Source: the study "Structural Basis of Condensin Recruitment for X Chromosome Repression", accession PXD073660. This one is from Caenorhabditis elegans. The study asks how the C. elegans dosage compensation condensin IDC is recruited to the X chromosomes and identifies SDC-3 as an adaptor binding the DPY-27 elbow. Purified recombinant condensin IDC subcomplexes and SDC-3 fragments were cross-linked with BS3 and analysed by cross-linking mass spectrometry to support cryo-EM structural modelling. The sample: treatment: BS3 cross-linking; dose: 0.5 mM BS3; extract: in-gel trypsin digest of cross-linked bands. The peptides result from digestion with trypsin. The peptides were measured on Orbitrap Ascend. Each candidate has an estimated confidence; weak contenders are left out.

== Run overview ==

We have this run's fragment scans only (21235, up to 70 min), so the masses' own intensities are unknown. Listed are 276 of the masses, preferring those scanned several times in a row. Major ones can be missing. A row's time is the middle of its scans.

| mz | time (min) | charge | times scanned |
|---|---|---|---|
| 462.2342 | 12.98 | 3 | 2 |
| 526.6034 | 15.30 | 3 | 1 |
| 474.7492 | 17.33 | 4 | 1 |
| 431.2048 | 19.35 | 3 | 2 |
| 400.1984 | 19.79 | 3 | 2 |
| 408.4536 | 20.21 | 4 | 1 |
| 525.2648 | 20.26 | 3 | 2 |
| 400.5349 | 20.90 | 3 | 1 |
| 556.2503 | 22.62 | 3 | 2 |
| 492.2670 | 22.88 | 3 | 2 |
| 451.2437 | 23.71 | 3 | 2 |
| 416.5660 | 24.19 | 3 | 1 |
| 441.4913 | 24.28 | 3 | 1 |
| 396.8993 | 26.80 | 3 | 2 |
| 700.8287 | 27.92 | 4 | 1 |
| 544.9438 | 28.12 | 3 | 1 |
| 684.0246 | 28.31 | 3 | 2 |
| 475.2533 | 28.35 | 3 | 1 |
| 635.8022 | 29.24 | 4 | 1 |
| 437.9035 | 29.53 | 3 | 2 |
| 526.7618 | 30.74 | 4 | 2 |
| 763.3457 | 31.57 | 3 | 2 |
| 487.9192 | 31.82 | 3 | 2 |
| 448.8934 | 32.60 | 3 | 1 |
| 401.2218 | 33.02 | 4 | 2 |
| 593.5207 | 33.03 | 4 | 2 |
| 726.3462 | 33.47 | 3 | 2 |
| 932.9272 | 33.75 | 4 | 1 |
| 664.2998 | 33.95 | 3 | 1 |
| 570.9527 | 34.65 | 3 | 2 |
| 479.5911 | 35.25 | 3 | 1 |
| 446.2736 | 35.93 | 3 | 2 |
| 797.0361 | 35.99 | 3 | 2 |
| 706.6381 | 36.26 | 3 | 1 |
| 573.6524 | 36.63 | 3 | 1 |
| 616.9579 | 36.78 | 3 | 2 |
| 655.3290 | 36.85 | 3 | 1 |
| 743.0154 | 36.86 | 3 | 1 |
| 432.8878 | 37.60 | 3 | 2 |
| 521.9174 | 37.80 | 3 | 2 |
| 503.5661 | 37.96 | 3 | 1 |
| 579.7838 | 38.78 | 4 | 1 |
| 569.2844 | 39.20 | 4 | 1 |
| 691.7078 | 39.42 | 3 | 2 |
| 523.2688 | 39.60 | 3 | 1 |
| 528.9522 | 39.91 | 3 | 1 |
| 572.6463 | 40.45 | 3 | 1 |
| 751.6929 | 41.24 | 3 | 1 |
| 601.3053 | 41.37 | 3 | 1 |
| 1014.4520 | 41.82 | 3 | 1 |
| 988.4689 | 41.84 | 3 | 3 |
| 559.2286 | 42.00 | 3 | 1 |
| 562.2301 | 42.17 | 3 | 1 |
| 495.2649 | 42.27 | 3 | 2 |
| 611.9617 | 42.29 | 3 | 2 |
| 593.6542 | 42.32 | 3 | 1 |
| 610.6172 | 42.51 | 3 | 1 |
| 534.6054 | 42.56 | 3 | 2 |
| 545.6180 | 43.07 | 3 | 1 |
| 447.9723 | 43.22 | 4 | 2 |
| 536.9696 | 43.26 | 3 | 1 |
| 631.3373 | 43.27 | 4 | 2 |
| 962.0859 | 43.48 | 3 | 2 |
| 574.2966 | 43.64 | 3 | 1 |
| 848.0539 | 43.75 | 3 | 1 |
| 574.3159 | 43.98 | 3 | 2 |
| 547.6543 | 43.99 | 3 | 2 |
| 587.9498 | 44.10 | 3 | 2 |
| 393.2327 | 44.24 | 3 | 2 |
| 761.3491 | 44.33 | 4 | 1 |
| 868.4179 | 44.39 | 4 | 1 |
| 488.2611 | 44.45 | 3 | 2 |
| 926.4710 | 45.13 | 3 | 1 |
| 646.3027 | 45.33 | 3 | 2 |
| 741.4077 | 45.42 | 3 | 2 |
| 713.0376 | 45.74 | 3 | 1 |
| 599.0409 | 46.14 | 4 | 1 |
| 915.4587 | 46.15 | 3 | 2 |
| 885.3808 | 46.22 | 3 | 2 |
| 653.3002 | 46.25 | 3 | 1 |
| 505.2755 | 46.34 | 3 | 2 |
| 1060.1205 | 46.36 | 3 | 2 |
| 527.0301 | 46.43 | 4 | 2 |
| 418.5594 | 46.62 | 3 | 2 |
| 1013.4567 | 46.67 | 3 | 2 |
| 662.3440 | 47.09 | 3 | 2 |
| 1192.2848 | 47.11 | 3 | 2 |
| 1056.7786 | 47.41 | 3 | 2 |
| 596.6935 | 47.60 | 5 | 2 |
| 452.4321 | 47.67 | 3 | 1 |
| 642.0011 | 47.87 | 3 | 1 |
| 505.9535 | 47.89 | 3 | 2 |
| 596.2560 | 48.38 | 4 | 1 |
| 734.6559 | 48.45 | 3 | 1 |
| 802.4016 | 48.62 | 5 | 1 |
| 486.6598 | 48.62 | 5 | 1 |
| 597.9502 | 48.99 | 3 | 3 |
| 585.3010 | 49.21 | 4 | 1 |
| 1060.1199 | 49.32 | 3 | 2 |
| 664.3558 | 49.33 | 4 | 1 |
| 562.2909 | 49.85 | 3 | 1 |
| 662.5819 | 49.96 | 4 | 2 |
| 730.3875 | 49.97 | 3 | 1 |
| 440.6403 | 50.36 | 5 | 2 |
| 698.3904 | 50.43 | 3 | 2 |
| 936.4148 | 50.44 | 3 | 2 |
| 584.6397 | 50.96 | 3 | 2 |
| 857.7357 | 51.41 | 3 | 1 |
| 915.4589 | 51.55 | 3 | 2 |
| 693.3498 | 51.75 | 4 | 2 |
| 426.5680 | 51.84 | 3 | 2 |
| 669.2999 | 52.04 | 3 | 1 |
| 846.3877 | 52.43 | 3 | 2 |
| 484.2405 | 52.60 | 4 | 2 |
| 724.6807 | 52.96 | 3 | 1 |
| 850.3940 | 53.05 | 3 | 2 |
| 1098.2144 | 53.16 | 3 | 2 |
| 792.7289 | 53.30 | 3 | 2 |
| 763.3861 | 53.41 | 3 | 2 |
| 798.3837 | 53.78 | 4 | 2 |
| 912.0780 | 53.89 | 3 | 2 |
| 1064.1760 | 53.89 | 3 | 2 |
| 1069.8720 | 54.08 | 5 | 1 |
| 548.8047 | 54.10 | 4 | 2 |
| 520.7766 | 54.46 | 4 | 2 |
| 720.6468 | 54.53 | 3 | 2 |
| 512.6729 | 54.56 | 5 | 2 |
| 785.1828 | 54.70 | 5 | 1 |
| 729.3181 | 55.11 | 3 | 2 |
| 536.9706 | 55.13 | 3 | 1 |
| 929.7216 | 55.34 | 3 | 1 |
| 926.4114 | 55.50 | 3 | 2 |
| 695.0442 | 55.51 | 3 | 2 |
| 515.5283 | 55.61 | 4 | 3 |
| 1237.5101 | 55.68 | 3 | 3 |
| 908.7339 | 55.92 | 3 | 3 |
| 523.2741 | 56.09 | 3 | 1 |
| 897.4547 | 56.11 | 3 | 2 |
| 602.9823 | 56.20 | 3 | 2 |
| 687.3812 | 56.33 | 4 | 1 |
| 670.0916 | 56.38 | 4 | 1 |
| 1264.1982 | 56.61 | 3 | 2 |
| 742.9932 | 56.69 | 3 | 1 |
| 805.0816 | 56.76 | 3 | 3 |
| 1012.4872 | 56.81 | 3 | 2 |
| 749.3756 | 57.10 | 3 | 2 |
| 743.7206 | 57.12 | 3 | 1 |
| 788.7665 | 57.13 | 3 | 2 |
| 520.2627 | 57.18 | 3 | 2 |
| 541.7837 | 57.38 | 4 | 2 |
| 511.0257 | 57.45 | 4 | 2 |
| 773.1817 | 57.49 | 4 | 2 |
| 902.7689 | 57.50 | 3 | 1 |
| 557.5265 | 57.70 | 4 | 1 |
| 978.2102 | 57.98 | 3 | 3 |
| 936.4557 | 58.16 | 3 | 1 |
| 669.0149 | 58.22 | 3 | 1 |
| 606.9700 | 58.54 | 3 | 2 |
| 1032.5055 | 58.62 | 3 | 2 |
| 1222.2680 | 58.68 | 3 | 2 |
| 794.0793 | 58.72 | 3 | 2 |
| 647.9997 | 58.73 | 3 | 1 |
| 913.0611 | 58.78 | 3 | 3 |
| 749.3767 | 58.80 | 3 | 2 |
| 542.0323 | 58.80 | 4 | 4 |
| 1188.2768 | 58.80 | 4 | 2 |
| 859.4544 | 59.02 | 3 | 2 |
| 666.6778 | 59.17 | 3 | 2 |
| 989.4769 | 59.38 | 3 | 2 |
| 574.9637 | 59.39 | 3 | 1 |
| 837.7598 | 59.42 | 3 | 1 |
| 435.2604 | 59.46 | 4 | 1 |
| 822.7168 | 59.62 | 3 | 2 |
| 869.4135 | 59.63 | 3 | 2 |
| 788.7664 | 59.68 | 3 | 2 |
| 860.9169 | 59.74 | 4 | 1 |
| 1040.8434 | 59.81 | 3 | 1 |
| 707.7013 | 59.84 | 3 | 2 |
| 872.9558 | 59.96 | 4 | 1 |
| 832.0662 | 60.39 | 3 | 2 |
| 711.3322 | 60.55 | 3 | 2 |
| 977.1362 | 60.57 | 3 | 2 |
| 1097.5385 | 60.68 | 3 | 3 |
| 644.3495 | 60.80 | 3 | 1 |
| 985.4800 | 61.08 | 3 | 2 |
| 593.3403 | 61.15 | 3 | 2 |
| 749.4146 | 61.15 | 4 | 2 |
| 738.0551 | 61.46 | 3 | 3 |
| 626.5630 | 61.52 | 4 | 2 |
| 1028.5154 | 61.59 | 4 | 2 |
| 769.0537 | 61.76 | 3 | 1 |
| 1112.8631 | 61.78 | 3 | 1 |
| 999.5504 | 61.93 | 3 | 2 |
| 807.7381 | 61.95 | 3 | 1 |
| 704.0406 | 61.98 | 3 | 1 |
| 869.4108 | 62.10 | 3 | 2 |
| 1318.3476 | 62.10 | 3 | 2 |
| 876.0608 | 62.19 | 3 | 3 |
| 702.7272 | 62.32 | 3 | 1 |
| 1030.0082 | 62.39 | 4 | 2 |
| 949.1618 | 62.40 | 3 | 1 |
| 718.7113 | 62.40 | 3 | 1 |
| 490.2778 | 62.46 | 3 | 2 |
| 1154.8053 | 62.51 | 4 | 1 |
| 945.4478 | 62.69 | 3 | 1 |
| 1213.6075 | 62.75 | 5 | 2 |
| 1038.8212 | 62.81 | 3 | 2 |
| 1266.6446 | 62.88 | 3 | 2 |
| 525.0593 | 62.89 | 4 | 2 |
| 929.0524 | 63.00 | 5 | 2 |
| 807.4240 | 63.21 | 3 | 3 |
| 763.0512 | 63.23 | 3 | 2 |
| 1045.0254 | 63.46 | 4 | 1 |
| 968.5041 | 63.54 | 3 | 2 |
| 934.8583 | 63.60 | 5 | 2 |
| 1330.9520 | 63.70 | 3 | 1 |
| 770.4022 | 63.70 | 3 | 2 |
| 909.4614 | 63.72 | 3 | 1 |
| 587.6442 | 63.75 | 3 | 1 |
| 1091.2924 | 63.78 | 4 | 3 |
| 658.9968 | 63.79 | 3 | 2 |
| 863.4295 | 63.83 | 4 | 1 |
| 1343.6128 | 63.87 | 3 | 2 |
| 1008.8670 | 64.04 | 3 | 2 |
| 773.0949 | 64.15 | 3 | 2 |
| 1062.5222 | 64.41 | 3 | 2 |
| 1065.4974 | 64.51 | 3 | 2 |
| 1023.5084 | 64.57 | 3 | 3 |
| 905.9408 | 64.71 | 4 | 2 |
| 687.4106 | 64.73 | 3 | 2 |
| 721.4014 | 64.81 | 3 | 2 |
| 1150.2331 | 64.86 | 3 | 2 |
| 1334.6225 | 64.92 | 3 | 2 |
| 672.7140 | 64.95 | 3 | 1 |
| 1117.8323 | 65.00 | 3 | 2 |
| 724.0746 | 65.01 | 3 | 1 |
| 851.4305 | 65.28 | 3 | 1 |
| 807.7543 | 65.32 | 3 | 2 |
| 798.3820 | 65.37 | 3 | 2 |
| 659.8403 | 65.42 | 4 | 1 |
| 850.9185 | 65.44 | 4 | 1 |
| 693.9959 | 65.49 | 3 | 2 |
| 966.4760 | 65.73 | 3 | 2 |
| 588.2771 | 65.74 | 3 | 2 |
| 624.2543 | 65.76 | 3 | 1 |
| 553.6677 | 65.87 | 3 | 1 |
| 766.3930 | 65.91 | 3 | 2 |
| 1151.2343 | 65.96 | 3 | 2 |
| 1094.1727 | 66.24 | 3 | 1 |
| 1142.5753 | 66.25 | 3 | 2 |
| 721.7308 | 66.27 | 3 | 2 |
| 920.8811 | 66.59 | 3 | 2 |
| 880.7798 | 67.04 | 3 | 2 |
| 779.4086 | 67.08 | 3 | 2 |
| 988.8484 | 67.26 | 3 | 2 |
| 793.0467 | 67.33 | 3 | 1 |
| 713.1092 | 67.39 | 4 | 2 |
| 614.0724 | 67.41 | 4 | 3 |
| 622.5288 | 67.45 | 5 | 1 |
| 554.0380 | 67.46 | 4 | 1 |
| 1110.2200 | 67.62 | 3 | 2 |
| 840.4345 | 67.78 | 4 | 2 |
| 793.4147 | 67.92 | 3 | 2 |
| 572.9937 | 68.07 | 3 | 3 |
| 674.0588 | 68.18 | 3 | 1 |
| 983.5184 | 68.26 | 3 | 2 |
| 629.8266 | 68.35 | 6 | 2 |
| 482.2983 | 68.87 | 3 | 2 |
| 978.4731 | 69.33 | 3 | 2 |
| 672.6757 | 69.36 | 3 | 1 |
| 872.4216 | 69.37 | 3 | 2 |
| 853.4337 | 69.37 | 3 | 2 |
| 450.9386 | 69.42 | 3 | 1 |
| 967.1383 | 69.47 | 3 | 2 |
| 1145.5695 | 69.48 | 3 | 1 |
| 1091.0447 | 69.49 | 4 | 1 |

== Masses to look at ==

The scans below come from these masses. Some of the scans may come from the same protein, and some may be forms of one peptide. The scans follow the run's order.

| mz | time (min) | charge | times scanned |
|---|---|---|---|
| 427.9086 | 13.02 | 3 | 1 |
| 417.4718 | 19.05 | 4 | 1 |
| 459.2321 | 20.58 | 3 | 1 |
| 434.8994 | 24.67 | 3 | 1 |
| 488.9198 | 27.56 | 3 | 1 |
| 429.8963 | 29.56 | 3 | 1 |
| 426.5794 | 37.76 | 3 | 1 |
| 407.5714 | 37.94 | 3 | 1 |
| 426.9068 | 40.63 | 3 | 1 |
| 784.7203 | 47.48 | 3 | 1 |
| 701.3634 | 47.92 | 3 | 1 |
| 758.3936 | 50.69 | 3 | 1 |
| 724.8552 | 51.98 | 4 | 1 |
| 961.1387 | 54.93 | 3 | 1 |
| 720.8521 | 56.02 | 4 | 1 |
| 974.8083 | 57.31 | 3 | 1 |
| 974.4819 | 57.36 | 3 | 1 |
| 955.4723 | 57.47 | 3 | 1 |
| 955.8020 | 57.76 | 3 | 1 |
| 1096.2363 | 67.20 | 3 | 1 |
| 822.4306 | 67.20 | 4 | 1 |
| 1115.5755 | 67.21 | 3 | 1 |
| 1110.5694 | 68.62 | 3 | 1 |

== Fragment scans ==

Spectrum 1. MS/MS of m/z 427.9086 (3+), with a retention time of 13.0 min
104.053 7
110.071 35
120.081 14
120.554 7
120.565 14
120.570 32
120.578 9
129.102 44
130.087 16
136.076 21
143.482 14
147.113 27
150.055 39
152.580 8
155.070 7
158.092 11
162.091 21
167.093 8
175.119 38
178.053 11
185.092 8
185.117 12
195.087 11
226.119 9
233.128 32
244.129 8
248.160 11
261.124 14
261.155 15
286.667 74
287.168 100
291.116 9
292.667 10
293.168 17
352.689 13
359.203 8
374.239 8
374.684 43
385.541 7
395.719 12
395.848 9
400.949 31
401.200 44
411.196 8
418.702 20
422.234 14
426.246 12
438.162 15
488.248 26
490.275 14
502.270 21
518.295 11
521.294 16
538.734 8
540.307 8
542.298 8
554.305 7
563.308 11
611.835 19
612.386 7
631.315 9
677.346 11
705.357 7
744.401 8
Candidate peptides:
- RRPQIEAQQR: 99%
Assigned peaks:
158.092 → y1-NH3
175.119 → y1
422.234 → p-NH3³⁺
426.246 → b7²⁺
490.275 → b8²⁺
502.270 → y4
521.294 → b4-NH3
554.305 → b9²⁺
563.308 → y9²⁺
631.315 → y5
744.401 → y6

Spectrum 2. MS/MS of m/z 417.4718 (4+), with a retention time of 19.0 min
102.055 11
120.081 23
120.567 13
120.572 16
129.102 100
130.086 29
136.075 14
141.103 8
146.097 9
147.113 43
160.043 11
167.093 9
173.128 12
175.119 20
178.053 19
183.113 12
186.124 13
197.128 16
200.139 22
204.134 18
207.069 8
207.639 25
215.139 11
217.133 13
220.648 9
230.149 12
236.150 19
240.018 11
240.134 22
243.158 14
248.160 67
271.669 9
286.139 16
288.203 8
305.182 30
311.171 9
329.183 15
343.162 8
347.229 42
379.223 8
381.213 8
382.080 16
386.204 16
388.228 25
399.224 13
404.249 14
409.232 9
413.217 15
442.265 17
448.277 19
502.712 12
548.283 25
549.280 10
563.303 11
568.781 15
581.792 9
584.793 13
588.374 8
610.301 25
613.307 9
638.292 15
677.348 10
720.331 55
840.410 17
Candidate peptides:
- AKEIAEK(+57.02)YNDTVTK: 50%
- AKEIAE(+57.02)KYNDTVTK: 20%
Too few site-determining ions to place the modification firmly.
Assigned peaks, taking the likeliest candidate:
102.055 → imm(E)
129.102 → y1-H2O
130.086 → y1-NH3
136.075 → imm(Y)
147.113 → y1
183.113 → b2-NH3
200.139 → b2
230.149 → y2-H2O
248.160 → y2
311.171 → b3-H2O
329.183 → b3
347.229 → y3
386.204 → internal-AEK(+57.02)
413.217 → p-NH3⁴⁺
442.265 → b4
448.277 → y4
563.303 → y5
568.781 → y9-H2O²⁺
610.301 → b10²⁺
613.307 → y10²⁺
677.348 → y6
840.410 → y7

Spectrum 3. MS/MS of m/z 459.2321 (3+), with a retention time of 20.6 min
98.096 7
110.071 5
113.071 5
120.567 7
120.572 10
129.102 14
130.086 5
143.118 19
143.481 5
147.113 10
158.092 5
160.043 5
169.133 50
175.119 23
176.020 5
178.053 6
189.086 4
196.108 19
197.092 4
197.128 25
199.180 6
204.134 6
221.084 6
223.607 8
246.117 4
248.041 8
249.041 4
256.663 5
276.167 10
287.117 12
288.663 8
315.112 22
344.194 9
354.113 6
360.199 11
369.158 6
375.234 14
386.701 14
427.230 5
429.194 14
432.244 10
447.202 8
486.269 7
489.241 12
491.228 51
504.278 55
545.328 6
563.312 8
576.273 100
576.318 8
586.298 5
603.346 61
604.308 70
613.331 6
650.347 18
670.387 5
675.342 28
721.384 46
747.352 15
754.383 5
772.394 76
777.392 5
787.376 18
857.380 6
Candidate peptides:
- K(+114.03)TM(+15.99)IPVSENAR: 30%
Assigned peaks:
158.092 → y1-NH3
175.119 → y1
360.199 → y3
386.701 → y7²⁺
489.241 → y4
576.273 → y5
675.342 → y6
754.383 → y7-H2O
772.394 → y7

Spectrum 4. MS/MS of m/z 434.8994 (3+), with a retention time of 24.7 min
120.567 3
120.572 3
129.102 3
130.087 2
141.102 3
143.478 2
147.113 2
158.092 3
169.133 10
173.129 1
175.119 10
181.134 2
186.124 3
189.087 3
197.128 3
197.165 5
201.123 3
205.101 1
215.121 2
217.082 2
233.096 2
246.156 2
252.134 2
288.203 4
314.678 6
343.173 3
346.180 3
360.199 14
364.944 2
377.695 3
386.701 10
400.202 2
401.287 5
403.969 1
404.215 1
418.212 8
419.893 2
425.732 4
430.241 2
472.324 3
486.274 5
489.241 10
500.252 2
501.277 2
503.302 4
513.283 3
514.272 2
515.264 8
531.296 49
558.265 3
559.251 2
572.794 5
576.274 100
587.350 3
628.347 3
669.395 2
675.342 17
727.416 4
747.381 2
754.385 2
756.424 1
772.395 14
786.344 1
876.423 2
Candidate peptides:
- K(+57.02)TMIPVSENAR: 50%
- (+57.02)-KTMIPVSENAR: 35%
Too few site-determining ions to place the modification firmly.
Assigned peaks, taking the likeliest candidate:
158.092 → y1-NH3
169.133 → internal-PV-CO
175.119 → y1
189.087 → internal-SE-CO
197.128 → internal-PV
205.101 → internal-TM-CO
217.082 → internal-SE
233.096 → internal-TM
246.156 → y2
314.678 → b5²⁺
343.173 → y3-NH3
346.180 → internal-TMI
360.199 → y3
377.695 → y7-H2O²⁺
386.701 → y7²⁺
400.202 → b3-H2O
418.212 → b3
489.241 → y4
500.252 → y9-NH3²⁺
503.302 → a4
513.283 → b4-H2O
514.272 → b4-NH3
531.296 → b4
558.265 → y5-H2O
559.251 → y5-NH3
576.274 → y5
628.347 → b5
675.342 → y6
727.416 → b6
754.385 → y7-H2O
772.395 → y7

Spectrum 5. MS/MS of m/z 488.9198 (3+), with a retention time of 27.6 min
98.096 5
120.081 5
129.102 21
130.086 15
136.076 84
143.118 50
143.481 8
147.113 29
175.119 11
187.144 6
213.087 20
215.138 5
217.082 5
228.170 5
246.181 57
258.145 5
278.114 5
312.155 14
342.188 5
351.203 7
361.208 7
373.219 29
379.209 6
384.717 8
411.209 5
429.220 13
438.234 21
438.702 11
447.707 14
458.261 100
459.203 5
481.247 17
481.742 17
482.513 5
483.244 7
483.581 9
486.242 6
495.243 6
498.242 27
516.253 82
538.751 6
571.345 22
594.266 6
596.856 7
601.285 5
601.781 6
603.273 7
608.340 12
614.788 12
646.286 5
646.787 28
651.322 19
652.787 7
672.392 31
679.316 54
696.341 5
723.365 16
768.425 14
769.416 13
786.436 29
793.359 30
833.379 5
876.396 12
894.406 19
Candidate peptides:
- RNASSYNTLPDVK: 99%
Assigned peaks:
129.102 → y1-H2O
130.086 → y1-NH3
136.076 → imm(Y)
147.113 → y1
187.144 → internal-TL-CO
213.087 → internal-PD
215.138 → internal-TL
228.170 → y2-H2O
246.181 → y2
278.114 → internal-YN
312.155 → internal-PDV
342.188 → b3
361.208 → y3
384.717 → y7-H2O²⁺
411.209 → b4-H2O
429.220 → b4
438.702 → b8-H2O²⁺
447.707 → b8²⁺
458.261 → y4
483.244 → p-NH3³⁺
483.581 → p-NH3³⁺ 13C
495.243 → b9-H2O²⁺
498.242 → b5-H2O
516.253 → b5
571.345 → y5
601.285 → b11-H2O²⁺
601.781 → b11-NH3²⁺
651.322 → a6
672.392 → y6
679.316 → b6
768.425 → y7-H2O
769.416 → y7-NH3
786.436 → y7
793.359 → b7
876.396 → b8-H2O
894.406 → b8

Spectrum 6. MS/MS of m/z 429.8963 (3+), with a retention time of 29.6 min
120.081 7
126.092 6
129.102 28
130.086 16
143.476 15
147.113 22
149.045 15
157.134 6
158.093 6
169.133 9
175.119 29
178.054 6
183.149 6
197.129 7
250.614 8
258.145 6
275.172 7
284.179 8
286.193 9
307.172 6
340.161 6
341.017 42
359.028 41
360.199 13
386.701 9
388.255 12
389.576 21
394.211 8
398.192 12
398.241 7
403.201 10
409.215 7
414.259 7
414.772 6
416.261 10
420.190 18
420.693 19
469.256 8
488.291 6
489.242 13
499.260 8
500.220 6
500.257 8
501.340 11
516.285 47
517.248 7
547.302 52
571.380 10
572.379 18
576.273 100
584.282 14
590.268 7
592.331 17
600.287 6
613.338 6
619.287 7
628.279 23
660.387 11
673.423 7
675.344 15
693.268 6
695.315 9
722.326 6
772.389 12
Candidate peptides:
- (+26.02)-KTM(+15.99)IPVSENAR: 30%
Assigned peaks:
158.093 → y1-NH3
175.119 → y1
307.172 → b5²⁺
360.199 → y3
386.701 → y7²⁺
403.201 → b3
488.291 → a4
489.242 → y4
499.260 → b4-NH3
516.285 → b4
576.273 → y5
613.338 → b5
675.344 → y6
772.389 → y7

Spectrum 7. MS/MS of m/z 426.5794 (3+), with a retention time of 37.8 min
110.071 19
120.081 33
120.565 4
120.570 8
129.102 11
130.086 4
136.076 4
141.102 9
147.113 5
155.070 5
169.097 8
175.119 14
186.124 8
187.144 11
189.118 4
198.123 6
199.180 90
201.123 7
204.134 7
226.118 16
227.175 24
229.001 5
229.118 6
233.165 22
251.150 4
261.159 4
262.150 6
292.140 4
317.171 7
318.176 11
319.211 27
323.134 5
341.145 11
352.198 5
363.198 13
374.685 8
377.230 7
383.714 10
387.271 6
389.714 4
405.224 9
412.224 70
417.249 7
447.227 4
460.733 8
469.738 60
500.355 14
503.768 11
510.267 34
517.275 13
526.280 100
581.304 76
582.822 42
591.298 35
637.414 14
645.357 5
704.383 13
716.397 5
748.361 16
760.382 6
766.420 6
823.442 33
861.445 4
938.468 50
Candidate peptides:
- ILIDGK(+57.02)AFTSR: 90%
Assigned peaks:
120.081 → imm(F)
175.119 → y1
199.180 → a2
201.123 → internal-ID-CO
227.175 → b2
229.118 → internal-ID
262.150 → y2
363.198 → y3
383.714 → y6²⁺
412.224 → y7²⁺
460.733 → y8-H2O²⁺
469.738 → y8²⁺
510.267 → y4
517.275 → y9-H2O²⁺
526.280 → y9²⁺
581.304 → y5
582.822 → y10²⁺
766.420 → y6
823.442 → y7
938.468 → y8

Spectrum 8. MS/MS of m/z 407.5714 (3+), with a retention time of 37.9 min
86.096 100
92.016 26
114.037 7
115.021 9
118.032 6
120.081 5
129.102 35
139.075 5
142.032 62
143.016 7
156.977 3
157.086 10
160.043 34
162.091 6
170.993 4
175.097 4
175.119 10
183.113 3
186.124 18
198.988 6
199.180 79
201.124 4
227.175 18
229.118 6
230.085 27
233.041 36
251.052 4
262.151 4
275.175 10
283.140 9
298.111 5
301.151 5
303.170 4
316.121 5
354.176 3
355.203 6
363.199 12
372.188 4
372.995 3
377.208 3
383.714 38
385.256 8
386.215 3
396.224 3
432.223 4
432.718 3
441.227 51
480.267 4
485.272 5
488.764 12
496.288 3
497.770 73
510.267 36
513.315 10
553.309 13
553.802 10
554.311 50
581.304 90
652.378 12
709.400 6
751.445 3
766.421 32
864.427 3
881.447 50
Relative to scan 7, this peptide measures about 57.02 Da lighter. Recurring here: scan 7's b2, y1, y2, y3, y4 and y5. Moved by the same mass, divided by the ion's charge: scan 7's y6 to 709.400, y6²⁺ to 355.203, y7 to 766.421, y7²⁺ to 383.714, y8 to 881.447.
Candidate peptides:
- ILIDGKAFTSR: 99%
Assigned peaks:
86.096 → imm(L/I)
120.081 → imm(F)
175.119 → y1
186.124 → internal-GK
199.180 → a2
201.124 → internal-ID-CO
227.175 → b2
229.118 → internal-ID
262.151 → y2
301.151 → internal-DGK
355.203 → y6²⁺
363.199 → y3
372.188 → internal-DGKA
383.714 → y7²⁺
432.223 → y8-H2O²⁺
432.718 → y8-NH3²⁺
441.227 → y8²⁺
488.764 → y9-H2O²⁺
497.770 → y9²⁺
510.267 → y4
554.311 → y10²⁺
581.304 → y5
709.400 → y6
766.421 → y7
864.427 → y8-NH3
881.447 → y8

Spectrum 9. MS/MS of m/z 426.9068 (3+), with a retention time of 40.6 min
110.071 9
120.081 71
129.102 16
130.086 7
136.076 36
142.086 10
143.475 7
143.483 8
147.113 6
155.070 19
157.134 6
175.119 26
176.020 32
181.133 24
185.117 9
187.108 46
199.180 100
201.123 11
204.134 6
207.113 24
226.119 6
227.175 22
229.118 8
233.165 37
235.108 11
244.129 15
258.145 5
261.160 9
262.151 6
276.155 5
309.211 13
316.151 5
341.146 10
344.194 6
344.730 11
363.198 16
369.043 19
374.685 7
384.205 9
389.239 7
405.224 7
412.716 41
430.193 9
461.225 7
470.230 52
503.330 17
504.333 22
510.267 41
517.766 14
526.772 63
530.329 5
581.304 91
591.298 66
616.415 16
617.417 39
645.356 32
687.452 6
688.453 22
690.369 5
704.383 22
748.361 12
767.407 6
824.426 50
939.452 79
Against scan 7, the neutral mass is about 0.98 Da heavier. Shared peaks include scan 7's b2, y1, y2, y3, y4 and y5. Moved by the same mass, divided by the ion's charge: that scan's y6 to 767.407, y6²⁺ to 384.205, y7 to 824.426, y7²⁺ to 412.716, y8 to 939.452.
Candidate peptides:
- ILIDGK(+58.01)AFTSR: 75%
Assigned peaks:
120.081 → imm(F)
175.119 → y1
199.180 → a2
201.123 → internal-ID-CO
227.175 → b2
229.118 → internal-ID
244.129 → internal-GK(+58.01)
258.145 → internal-K(+58.01)A
262.151 → y2
363.198 → y3
384.205 → y6²⁺
412.716 → y7²⁺
430.193 → internal-DGK(+58.01)A
461.225 → y8-H2O²⁺
470.230 → y8²⁺
510.267 → y4
517.766 → y9-H2O²⁺
526.772 → y9²⁺
581.304 → y5
767.407 → y6
824.426 → y7
939.452 → y8

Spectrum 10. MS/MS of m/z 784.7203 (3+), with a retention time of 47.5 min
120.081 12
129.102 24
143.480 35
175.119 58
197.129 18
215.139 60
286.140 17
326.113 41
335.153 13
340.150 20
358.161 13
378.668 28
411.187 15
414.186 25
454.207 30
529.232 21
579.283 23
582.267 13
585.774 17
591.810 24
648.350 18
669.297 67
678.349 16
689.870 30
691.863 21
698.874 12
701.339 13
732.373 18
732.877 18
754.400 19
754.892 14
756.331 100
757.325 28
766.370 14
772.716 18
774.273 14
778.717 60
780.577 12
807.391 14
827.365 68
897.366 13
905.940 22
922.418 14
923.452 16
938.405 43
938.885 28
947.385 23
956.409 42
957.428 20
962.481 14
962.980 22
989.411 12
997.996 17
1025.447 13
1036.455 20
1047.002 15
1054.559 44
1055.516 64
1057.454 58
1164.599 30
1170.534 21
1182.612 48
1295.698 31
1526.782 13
Candidate peptides:
- ELDALNRELQLTEASSQKC(+47.98)R: 90%
Assigned peaks:
175.119 → y1
215.139 → a2
326.113 → y2
335.153 → y5²⁺
340.150 → b3-H2O
358.161 → b3
378.668 → y6²⁺
411.187 → b4-H2O
414.186 → y7²⁺
454.207 → y3
529.232 → y9²⁺
582.267 → y4
585.774 → y10²⁺
591.810 → b10²⁺
648.350 → b11²⁺
669.297 → y5
689.870 → b12-H2O²⁺
698.874 → b12²⁺
754.400 → b13-H2O²⁺
754.892 → b13-NH3²⁺
756.331 → y6
778.717 → p-H2O³⁺
827.365 → y7
905.940 → y15²⁺
923.452 → b8-H2O
938.405 → y8-H2O
956.409 → y8
962.481 → y16²⁺
962.980 → y16²⁺ 13C
997.996 → y17²⁺
1047.002 → y18-NH3²⁺
1054.559 → b9
1055.516 → y18²⁺
1057.454 → y9
1164.599 → b10-H2O
1170.534 → y10
1182.612 → b10
1295.698 → b11

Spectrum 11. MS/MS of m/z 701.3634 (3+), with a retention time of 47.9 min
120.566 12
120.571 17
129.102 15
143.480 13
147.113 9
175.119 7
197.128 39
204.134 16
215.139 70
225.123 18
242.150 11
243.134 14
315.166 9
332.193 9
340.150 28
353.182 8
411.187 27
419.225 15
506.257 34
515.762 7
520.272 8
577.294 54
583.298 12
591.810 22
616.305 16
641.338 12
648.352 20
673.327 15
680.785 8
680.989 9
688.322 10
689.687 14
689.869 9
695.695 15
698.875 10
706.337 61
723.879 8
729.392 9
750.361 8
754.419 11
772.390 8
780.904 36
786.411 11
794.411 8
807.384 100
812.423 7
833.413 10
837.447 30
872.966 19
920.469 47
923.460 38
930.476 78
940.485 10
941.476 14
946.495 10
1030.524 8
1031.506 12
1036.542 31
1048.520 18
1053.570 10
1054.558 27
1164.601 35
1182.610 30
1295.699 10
Candidate peptides: no confident match

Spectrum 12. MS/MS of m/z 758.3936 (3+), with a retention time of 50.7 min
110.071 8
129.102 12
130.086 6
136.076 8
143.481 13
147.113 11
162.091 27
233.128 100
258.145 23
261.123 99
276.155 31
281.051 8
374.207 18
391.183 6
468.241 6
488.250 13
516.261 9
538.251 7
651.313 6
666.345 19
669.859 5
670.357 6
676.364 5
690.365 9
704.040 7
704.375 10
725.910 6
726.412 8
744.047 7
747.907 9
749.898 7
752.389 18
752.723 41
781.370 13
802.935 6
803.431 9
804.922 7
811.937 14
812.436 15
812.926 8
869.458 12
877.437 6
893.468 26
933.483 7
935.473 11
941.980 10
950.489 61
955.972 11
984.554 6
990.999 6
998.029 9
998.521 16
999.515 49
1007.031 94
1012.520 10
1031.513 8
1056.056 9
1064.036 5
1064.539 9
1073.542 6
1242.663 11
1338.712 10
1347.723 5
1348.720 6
Candidate peptides:
- (+26.02)-YALNYQRPPLHIDKFDEK: 85%
Assigned peaks:
110.071 → imm(H)
129.102 → y1-H2O
130.086 → y1-NH3
136.076 → imm(Y)
147.113 → y1
162.091 → a1
233.128 → a2
258.145 → y2-H2O
261.123 → b2
276.155 → y2
374.207 → b3
391.183 → y3
468.241 → b7²⁺
488.250 → b4
516.261 → y8²⁺
538.251 → y4
651.313 → b5
666.345 → y5
669.859 → y11²⁺
670.357 → y11²⁺ 13C
690.365 → b11²⁺
747.907 → y12²⁺
752.389 → p-H2O³⁺
752.723 → p-NH3³⁺
781.370 → y6
802.935 → y13-H2O²⁺
803.431 → y13-NH3²⁺
811.937 → y13²⁺
812.436 → y13²⁺ 13C
877.437 → y7-NH3
893.468 → y14²⁺
933.483 → b15-NH3²⁺
935.473 → b7
941.980 → y15-NH3²⁺
950.489 → y15²⁺
990.999 → b16-NH3²⁺
998.029 → y16-H2O²⁺
998.521 → y16-NH3²⁺
999.515 → b16²⁺
1007.031 → y16²⁺
1031.513 → y8
1064.036 → b17²⁺
1064.539 → b17²⁺ 13C
1242.663 → b10
1338.712 → y11

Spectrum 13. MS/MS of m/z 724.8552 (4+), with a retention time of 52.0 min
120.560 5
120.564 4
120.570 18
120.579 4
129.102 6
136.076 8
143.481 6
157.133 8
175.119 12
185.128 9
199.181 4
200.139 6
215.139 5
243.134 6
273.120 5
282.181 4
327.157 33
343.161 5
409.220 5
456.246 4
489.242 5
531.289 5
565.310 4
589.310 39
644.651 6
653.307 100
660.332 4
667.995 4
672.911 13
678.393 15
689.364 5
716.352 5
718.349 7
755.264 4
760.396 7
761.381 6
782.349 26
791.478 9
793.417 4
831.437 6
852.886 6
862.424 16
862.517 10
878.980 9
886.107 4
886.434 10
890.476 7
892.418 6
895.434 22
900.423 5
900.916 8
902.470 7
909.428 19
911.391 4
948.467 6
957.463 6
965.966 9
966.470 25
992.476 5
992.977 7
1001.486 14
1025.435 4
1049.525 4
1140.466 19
Candidate peptides:
- TNGIM(+15.99)TGGYNDPGNKPALIALEPM(+15.99)YAR: 90%
Assigned peaks:
136.076 → imm(Y)
157.133 → internal-AL-CO
175.119 → y1
185.128 → internal-AL
215.139 → internal-LE-CO
243.134 → internal-LE
273.120 → b3
282.181 → internal-PAL
327.157 → y5²⁺
409.220 → y3
565.310 → internal-PGNKPA
589.310 → y5-CH4SO
653.307 → y5
718.349 → y6-CH4SO
782.349 → y6
793.417 → y14-NH3²⁺
831.437 → y7-CH4SO
852.886 → b17²⁺
878.980 → y16²⁺
895.434 → y7
900.423 → b18-H2O²⁺
900.916 → b18-NH3²⁺
902.470 → y8-CH4SO
909.428 → b18²⁺
911.391 → b9
948.467 → y8-H2O
957.463 → b19-NH3²⁺
965.966 → b19²⁺
966.470 → y8
992.476 → b20-H2O²⁺
992.977 → b20-NH3²⁺
1001.486 → b20²⁺
1025.435 → b10
1049.525 → b21-NH3²⁺
1140.466 → b11

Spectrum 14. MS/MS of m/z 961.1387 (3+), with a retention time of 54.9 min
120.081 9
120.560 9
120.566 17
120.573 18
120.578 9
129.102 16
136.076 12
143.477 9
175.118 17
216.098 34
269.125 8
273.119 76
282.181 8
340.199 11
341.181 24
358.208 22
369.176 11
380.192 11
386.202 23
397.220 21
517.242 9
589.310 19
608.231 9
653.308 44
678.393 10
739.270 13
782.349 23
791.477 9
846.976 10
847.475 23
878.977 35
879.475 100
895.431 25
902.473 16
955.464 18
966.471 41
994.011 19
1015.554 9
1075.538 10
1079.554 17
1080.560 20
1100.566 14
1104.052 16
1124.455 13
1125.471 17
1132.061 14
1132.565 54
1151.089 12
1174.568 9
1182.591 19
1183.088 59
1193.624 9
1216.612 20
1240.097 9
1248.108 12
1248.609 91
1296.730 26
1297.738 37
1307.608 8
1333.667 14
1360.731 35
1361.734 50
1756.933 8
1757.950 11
Candidate peptides:
- TNGIMTGGYN(+0.98)DPGNKPALIALEPM(+15.99)YAR: 40%
- TNGIMTGGYNDPGN(+0.98)KPALIALEPM(+15.99)YAR: 35%
Too few site-determining ions to place the modification firmly.
Assigned peaks, taking the likeliest candidate:
136.076 → imm(Y)
175.118 → y1
216.098 → b2
269.125 → internal-PGN
273.119 → b3
282.181 → internal-PAL
340.199 → internal-NKP
358.208 → a4
369.176 → b4-NH3
386.202 → b4
397.220 → internal-PGNK
517.242 → b5
589.310 → y5-CH4SO
653.308 → y5
782.349 → y6
846.976 → y16-CH4SO²⁺
878.977 → y16²⁺
895.431 → y7
902.473 → y8-CH4SO
955.464 → p-NH3³⁺
966.471 → y8
994.011 → y18²⁺
1015.554 → y9-CH4SO
1075.538 → y19²⁺
1079.554 → y9
1080.560 → y9 13C
1104.052 → y20²⁺
1125.471 → b11
1132.565 → y21²⁺
1174.568 → y22-NH3²⁺
1183.088 → y22²⁺
1240.097 → y23-NH3²⁺
1248.609 → y23²⁺
1296.730 → y12-CH4SO
1297.738 → y12-CH4SO 13C
1333.667 → y25²⁺
1360.731 → y12
1361.734 → y12 13C
1756.933 → y16
1757.950 → y16 13C

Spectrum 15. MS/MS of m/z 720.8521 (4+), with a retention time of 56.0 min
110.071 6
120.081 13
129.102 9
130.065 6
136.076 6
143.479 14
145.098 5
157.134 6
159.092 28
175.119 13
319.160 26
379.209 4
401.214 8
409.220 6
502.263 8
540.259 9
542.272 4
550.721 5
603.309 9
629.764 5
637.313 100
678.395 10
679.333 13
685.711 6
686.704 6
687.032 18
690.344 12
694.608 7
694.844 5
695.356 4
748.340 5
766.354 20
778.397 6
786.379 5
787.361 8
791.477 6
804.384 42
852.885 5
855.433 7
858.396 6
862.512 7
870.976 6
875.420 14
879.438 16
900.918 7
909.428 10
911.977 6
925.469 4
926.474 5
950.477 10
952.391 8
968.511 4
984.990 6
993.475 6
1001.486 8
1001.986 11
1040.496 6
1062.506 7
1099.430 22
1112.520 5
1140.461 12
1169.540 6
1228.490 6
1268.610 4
Compared with scan 13, this peptide measures about 16.01 Da lighter. Shared peaks include scan 13's b11, b17²⁺, b18²⁺, b20²⁺, y1 and y3. Moved by the same mass, divided by the ion's charge: that scan's y5²⁺ to 319.160, y6 to 766.354, y7 to 879.438, y8 to 950.477, y16²⁺ to 870.976.
Candidate peptides:
- TNGIM(+15.99)TGGYNDPGNKPALIALEPMYAR: 90%
Assigned peaks:
136.076 → imm(Y)
175.119 → y1
319.160 → y5²⁺
409.220 → y3
540.259 → y4
637.313 → y5
766.354 → y6
852.885 → b17²⁺
870.976 → y16²⁺
879.438 → y7
900.918 → b18-NH3²⁺
909.428 → b18²⁺
950.477 → y8
1001.486 → b20²⁺
1001.986 → b20²⁺ 13C
1140.461 → b11

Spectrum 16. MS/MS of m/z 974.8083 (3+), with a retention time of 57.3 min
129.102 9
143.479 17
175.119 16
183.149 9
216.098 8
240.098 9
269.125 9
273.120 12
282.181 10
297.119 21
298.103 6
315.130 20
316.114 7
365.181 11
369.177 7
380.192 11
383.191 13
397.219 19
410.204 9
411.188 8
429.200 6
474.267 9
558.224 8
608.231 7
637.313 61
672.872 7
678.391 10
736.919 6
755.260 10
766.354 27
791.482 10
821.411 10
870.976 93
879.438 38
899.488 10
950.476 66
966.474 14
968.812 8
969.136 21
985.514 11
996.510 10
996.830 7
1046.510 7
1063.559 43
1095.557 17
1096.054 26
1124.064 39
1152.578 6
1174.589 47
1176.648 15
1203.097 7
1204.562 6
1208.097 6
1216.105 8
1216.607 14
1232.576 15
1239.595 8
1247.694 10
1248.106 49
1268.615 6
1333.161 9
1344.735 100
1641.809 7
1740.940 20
Candidate peptides:
- (+42.01)-TNGIM(+15.99)TGGYNDPGNKPALIALEPMYAR: 35%
Assigned peaks:
175.119 → y1
216.098 → internal-TGG
240.098 → b2-H2O
269.125 → internal-PGN
282.181 → internal-PAL
297.119 → b3-H2O
298.103 → b3-NH3
315.130 → b3
397.219 → internal-PGNK
410.204 → b4-H2O
411.188 → b4-NH3
558.224 → b5-NH3
637.313 → y5
672.872 → y12²⁺
736.919 → y13²⁺
766.354 → y6
870.976 → y16²⁺
879.438 → y7
950.476 → y8
968.812 → p-H2O³⁺
969.136 → p-NH3³⁺
985.514 → y18²⁺
1063.559 → y9
1095.557 → y20²⁺
1096.054 → y20²⁺ 13C
1124.064 → y21²⁺
1174.589 → y22²⁺
1176.648 → y10
1216.105 → y23-CH4SO²⁺
1216.607 → y23-CH4SO²⁺ 13C
1239.595 → y23-NH3²⁺
1248.106 → y23²⁺
1333.161 → y25²⁺
1344.735 → y12
1740.940 → y16

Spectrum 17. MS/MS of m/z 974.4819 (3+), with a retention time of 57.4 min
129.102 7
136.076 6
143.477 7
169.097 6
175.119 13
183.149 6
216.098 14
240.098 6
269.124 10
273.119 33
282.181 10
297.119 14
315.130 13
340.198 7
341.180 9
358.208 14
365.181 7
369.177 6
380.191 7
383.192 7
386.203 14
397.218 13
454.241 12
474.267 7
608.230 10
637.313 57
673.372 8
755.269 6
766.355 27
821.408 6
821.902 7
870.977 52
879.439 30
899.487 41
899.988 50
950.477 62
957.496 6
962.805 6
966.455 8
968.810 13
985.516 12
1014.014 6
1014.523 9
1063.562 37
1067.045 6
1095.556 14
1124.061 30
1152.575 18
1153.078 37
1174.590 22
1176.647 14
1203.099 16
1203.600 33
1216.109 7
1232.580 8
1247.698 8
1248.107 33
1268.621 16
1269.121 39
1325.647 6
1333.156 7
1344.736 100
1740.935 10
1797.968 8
Relative to scan 15, the neutral mass is about 41.04 Da heavier. Recurring here: scan 15's y1, y5, y6, y7 and y8.
Candidate peptides:
- TNGIMTGGYNDPGNK(+57.02)PALIALEPMYAR: 55%
- TNGIMTGGYND(+57.02)PGNKPALIALEPMYAR: 10%
Too few site-determining ions to place the modification firmly.
Assigned peaks, taking the likeliest candidate:
136.076 → imm(Y)
169.097 → internal-PA
175.119 → y1
216.098 → b2
269.124 → internal-PGN
273.119 → b3
282.181 → internal-PAL
358.208 → a4
369.177 → b4-NH3
386.203 → b4
397.218 → internal-NK(+57.02)P
454.241 → internal-PGNK(+57.02)
637.313 → y5
766.355 → y6
879.439 → y7
899.487 → y16²⁺
899.988 → y16²⁺ 13C
950.477 → y8
968.810 → p-NH3³⁺
1014.014 → y18²⁺
1014.523 → y18²⁺ 13C
1063.562 → y9
1095.556 → y19²⁺
1124.061 → y20²⁺
1152.575 → y21²⁺
1153.078 → y21²⁺ 13C
1176.647 → y10
1203.099 → y22²⁺
1203.600 → y22²⁺ 13C
1248.107 → b24-H2O²⁺
1268.621 → y23²⁺
1269.121 → y23²⁺ 13C
1344.736 → y12
1797.968 → y16

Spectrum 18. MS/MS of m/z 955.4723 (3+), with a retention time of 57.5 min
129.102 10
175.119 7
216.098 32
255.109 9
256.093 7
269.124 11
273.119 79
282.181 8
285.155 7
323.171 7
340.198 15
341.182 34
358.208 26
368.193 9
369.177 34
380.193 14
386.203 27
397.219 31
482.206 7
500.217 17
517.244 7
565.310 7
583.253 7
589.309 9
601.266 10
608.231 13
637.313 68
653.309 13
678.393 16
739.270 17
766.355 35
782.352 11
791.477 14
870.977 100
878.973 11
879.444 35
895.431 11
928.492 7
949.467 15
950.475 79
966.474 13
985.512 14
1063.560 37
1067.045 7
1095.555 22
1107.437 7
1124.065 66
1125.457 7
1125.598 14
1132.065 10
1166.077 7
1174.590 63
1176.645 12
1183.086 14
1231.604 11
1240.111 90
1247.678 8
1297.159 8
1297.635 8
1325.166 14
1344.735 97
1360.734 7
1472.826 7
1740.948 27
Against scan 15, the neutral mass is about 15.98 Da lighter. The peaks in common include scan 15's y1, y5, y6, y7, y8 and y16²⁺.
Candidate peptides:
- TNGIMTGGYNDPGNKPALIALEPMYAR: 98%
Assigned peaks:
175.119 → y1
216.098 → b2
255.109 → b3-H2O
256.093 → b3-NH3
269.124 → internal-PGN
273.119 → b3
282.181 → internal-PAL
285.155 → internal-NGI
340.198 → internal-NKP
358.208 → a4
368.193 → b4-H2O
369.177 → b4-NH3
386.203 → b4
397.219 → internal-PGNK
500.217 → b5-NH3
517.244 → b5
565.310 → internal-PGNKPA
601.266 → b6-NH3
637.313 → y5
766.355 → y6
870.977 → y16²⁺
879.444 → y7
928.492 → y17²⁺
949.467 → p-H2O³⁺
950.475 → y8
985.512 → y18²⁺
1063.560 → y9
1067.045 → y19²⁺
1095.555 → y20²⁺
1107.437 → b11-NH3
1124.065 → y21²⁺
1166.077 → y22-NH3²⁺
1174.590 → y22²⁺
1176.645 → y10
1231.604 → y23-NH3²⁺
1240.111 → y23²⁺
1247.678 → y11
1325.166 → y25²⁺
1344.735 → y12
1472.826 → y13
1740.948 → y16

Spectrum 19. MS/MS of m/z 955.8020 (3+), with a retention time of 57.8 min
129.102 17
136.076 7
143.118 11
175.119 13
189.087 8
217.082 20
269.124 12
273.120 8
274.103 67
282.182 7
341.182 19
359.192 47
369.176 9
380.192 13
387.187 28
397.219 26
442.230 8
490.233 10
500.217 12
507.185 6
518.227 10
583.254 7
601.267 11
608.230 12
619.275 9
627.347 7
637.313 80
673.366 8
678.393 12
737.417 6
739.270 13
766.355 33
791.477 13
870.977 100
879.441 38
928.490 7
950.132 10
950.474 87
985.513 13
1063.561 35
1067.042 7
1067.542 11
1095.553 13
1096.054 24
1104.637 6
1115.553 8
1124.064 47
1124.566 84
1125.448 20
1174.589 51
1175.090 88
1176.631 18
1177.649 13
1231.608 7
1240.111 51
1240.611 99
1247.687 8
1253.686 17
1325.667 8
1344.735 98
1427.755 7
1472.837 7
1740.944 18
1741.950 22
Compared with scan 18, this peptide measures about 0.99 Da heavier. The peaks in common include scan 18's y16²⁺, y17²⁺, y18²⁺, y19²⁺, y20²⁺, y21²⁺, y22²⁺ and y23²⁺. Moved by the same mass: scan 18's b2 to 217.082, b3 to 274.103, b4 to 387.187, b5 to 518.227.
Candidate peptides:
- TN(+0.98)GIMTGGYNDPGNKPALIALEPMYAR: 95%
Assigned peaks:
136.076 → imm(Y)
175.119 → y1
189.087 → a2
217.082 → b2
269.124 → internal-PGN
274.103 → b3
282.182 → internal-PAL
359.192 → a4
369.176 → b4-H2O
387.187 → b4
397.219 → internal-PGNK
490.233 → a5
500.217 → b5-H2O
518.227 → b5
601.267 → b6-H2O
619.275 → b6
637.313 → y5
766.355 → y6
870.977 → y16²⁺
879.441 → y7
928.490 → y17²⁺
950.132 → p-NH3³⁺
950.474 → y8
985.513 → y18²⁺
1063.561 → y9
1067.042 → y19²⁺
1067.542 → y19²⁺ 13C
1095.553 → y20²⁺
1096.054 → y20²⁺ 13C
1115.553 → y21-NH3²⁺
1124.064 → y21²⁺
1124.566 → y21²⁺ 13C
1125.448 → b11
1174.589 → y22²⁺
1175.090 → y22²⁺ 13C
1240.111 → y23²⁺
1240.611 → y23²⁺ 13C
1247.687 → y11
1344.735 → y12
1472.837 → y13
1740.944 → y16
1741.950 → y16 13C

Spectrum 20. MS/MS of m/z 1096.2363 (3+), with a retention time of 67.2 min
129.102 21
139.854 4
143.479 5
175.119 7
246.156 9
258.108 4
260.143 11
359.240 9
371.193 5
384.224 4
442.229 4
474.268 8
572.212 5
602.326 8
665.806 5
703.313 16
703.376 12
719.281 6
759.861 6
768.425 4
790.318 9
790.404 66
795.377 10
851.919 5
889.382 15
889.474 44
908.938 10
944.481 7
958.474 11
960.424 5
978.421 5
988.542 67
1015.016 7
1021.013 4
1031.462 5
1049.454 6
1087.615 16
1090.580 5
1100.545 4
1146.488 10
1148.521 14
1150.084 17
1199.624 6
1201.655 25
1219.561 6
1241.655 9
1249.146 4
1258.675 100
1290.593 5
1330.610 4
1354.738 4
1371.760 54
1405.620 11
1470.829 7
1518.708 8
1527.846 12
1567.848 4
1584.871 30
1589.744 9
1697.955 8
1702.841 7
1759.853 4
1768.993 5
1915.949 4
Candidate peptides:
- MKPGC(+57.02)EQFAVAADIALGGVLGNVVVSTQDIAR: 98%
Assigned peaks:
175.119 → y1
246.156 → y2
258.108 → internal-EQ
260.143 → b2
359.240 → y3
371.193 → internal-AADI
384.224 → internal-VLGN
474.268 → y4
572.212 → internal-PGC(+57.02)EQ
602.326 → y5
703.313 → b13²⁺
703.376 → y6
719.281 → internal-PGC(+57.02)EQF
759.861 → b14²⁺
790.404 → y7
795.377 → b15²⁺
851.919 → b16²⁺
889.474 → y8
908.938 → b18²⁺
958.474 → b19²⁺
978.421 → b8
988.542 → y9
1015.016 → b20²⁺
1049.454 → b9
1087.615 → y10
1100.545 → b22²⁺
1148.521 → b10
1150.084 → b23²⁺
1199.624 → b24²⁺
1201.655 → y11
1219.561 → b11
1241.655 → y12-NH3
1249.146 → b25²⁺
1258.675 → y12
1290.593 → b12
1354.738 → y13-NH3
1371.760 → y13
1405.620 → b13
1470.829 → y14
1518.708 → b14
1527.846 → y15
1567.848 → y16-NH3
1584.871 → y16
1589.744 → b15
1697.955 → y17
1702.841 → b16
1759.853 → b17
1768.993 → y18
1915.949 → b19

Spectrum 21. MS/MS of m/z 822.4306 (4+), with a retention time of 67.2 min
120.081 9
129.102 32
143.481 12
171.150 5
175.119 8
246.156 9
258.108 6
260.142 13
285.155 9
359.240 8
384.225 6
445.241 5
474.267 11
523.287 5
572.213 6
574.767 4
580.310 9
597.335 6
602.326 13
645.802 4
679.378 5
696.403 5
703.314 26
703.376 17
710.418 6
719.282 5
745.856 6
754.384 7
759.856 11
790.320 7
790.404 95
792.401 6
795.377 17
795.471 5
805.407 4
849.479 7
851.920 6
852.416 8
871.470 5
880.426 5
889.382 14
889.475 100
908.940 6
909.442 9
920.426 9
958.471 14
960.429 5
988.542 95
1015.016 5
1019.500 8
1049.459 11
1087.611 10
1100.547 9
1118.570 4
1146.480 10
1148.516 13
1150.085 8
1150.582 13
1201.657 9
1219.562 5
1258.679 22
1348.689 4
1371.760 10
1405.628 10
Same neutral mass as scan 20, in a different charge state and at about the same time. Shared peaks include that scan's y6, y7, y8, y9, y10, y11, y12 and y13.
Candidate peptides:
- MKPGC(+57.02)EQFAVAADIALGGVLGNVVVSTQDIAR: 99%
Assigned peaks:
120.081 → imm(F)
175.119 → y1
246.156 → y2
258.108 → internal-EQ
260.142 → b2
285.155 → internal-LGN
359.240 → y3
384.225 → internal-VLGN
445.241 → y8²⁺
474.267 → y4
572.213 → internal-PGC(+57.02)EQ
574.767 → b10²⁺
602.326 → y5
645.802 → b12²⁺
703.314 → b13²⁺
703.376 → y6
719.282 → internal-PGC(+57.02)EQF
759.856 → b14²⁺
790.404 → y7
795.377 → b15²⁺
849.479 → y17²⁺
851.920 → b16²⁺
852.416 → b16²⁺ 13C
871.470 → y8-H2O
880.426 → b17²⁺
889.475 → y8
908.940 → b18²⁺
909.442 → b18²⁺ 13C
958.471 → b19²⁺
988.542 → y9
1015.016 → b20²⁺
1049.459 → b9
1087.611 → y10
1100.547 → b22²⁺
1148.516 → b10
1150.085 → b23²⁺
1150.582 → b23²⁺ 13C
1201.657 → y11
1219.562 → b11
1258.679 → y12
1371.760 → y13
1405.628 → b13

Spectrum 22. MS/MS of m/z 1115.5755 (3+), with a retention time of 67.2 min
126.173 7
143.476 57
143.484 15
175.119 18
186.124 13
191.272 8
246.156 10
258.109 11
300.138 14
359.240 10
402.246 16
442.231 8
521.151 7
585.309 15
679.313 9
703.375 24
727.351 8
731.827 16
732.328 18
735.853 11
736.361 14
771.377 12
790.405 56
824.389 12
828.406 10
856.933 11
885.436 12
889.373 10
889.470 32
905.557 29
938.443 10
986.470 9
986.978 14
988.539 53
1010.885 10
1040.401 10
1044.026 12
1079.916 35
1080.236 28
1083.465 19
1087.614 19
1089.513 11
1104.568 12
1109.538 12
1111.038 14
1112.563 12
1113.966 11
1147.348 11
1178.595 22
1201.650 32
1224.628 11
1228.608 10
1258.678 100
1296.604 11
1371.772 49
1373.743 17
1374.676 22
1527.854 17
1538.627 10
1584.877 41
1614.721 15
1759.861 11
Candidate peptides:
- (+42.01)-M(+15.99)KPGC(+57.02)EQFAVAADIALGGVLGNVVVSTQDIAR: 20%
- M(+15.99)K(+42.01)PGC(+57.02)EQFAVAADIALGGVLGNVVVSTQDIAR: 15%
Too few site-determining ions to place the modification firmly.
Assigned peaks, taking the likeliest candidate:
175.119 → y1
246.156 → y2
258.109 → internal-EQ
300.138 → b2-H2O
359.240 → y3
585.309 → y5-NH3
703.375 → y6
732.328 → b13²⁺
790.405 → y7
824.389 → b15²⁺
889.470 → y8
988.539 → y9
1044.026 → b20²⁺
1087.614 → y10
1201.650 → y11
1228.608 → b24²⁺
1258.678 → y12
1371.772 → y13
1527.854 → y15
1584.877 → y16

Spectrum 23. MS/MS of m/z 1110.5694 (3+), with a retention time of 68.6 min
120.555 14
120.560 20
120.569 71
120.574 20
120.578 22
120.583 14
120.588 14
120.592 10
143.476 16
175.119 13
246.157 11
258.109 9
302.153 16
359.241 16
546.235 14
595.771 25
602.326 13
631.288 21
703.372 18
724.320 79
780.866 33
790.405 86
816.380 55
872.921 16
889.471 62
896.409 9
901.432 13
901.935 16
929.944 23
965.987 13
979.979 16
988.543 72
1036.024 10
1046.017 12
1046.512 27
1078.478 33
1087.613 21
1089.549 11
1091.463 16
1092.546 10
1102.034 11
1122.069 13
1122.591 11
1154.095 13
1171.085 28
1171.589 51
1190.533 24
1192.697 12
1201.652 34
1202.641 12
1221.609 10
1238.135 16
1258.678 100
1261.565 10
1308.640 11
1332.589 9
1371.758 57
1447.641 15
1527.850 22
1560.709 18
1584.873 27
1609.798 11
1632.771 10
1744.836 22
Candidate peptides:
- MK(+43.01)PGC(+57.02)EQFAVAADIALGGVLGNVVVSTQDIAR: 35%
Assigned peaks:
175.119 → y1
246.157 → y2
258.109 → internal-EQ
359.241 → y3
602.326 → y5
703.372 → y6
790.405 → y7
889.471 → y8
901.935 → b17²⁺
979.979 → b19²⁺
988.543 → y9
1087.613 → y10
1171.589 → b23²⁺
1201.652 → y11
1258.678 → y12
1371.758 → y13
1527.850 → y15
1584.873 → y16
1632.771 → b15

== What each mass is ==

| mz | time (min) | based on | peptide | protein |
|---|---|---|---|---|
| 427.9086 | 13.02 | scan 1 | RRPQIEAQQR | mix-1 |
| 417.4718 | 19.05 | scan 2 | AKEIAEK(+57.02)YNDTVTK (uncertain) | mix-1, if the peptide is right |
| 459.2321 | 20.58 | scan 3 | K(+114.03)TM(+15.99)IPVSENAR (only a guess) | mix-1, if the peptide is right |
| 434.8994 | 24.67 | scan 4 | K(+57.02)TMIPVSENAR (site uncertain) | mix-1 |
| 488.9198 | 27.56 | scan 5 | RNASSYNTLPDVK | mix-1 |
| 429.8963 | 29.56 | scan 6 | (+26.02)-KTM(+15.99)IPVSENAR (only a guess) | mix-1, if the peptide is right |
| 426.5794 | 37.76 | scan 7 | ILIDGK(+57.02)AFTSR | mix-1 |
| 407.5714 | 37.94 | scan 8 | ILIDGKAFTSR | mix-1 |
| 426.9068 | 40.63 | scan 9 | ILIDGK(+58.01)AFTSR (uncertain) | mix-1, if the peptide is right |
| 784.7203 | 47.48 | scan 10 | ELDALNRELQLTEASSQKC(+47.98)R | mix-1 |
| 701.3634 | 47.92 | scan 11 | no label | - |
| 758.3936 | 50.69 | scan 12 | (+26.02)-YALNYQRPPLHIDKFDEK | mix-1 |
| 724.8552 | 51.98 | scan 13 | TNGIM(+15.99)TGGYNDPGNKPALIALEPM(+15.99)YAR | mix-1 |
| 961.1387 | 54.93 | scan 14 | TNGIMTGGYN(+0.98)DPGNKPALIALEPM(+15.99)YAR (only a guess) | mix-1, if the peptide is right |
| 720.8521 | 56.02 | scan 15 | TNGIM(+15.99)TGGYNDPGNKPALIALEPMYAR | mix-1 |
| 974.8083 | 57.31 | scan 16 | (+42.01)-TNGIM(+15.99)TGGYNDPGNKPALIALEPMYAR (only a guess) | mix-1, if the peptide is right |
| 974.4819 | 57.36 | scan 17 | TNGIMTGGYNDPGNK(+57.02)PALIALEPMYAR (uncertain) | mix-1, if the peptide is right |
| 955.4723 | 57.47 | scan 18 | TNGIMTGGYNDPGNKPALIALEPMYAR | mix-1 |
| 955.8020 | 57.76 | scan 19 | TN(+0.98)GIMTGGYNDPGNKPALIALEPMYAR | mix-1 |
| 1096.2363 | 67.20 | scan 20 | MKPGC(+57.02)EQFAVAADIALGGVLGNVVVSTQDIAR | mix-1 |
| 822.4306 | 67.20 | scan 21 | MKPGC(+57.02)EQFAVAADIALGGVLGNVVVSTQDIAR | mix-1 |
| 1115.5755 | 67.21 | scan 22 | (+42.01)-M(+15.99)KPGC(+57.02)EQFAVAADIALGGVLGNVVVSTQDIAR (only a guess) | mix-1, if the peptide is right |
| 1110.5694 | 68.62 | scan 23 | MK(+43.01)PGC(+57.02)EQFAVAADIALGGVLGNVVVSTQDIAR (only a guess) | mix-1, if the peptide is right |

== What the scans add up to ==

- Scans 1, 4, 5, 7, 8, 10, 12, 13, 15, 18, 19, 20 and 21: 8 peptides of Mitotic chromosome and X-chromosome-associated protein mix-1 (mix-1, Q09591). These scans cover residues 507-524, 537-602 and 673-728 of its 1244 residues. Scans 2, 3, 6, 9, 14, 16, 17, 22 and 23 may belong here too.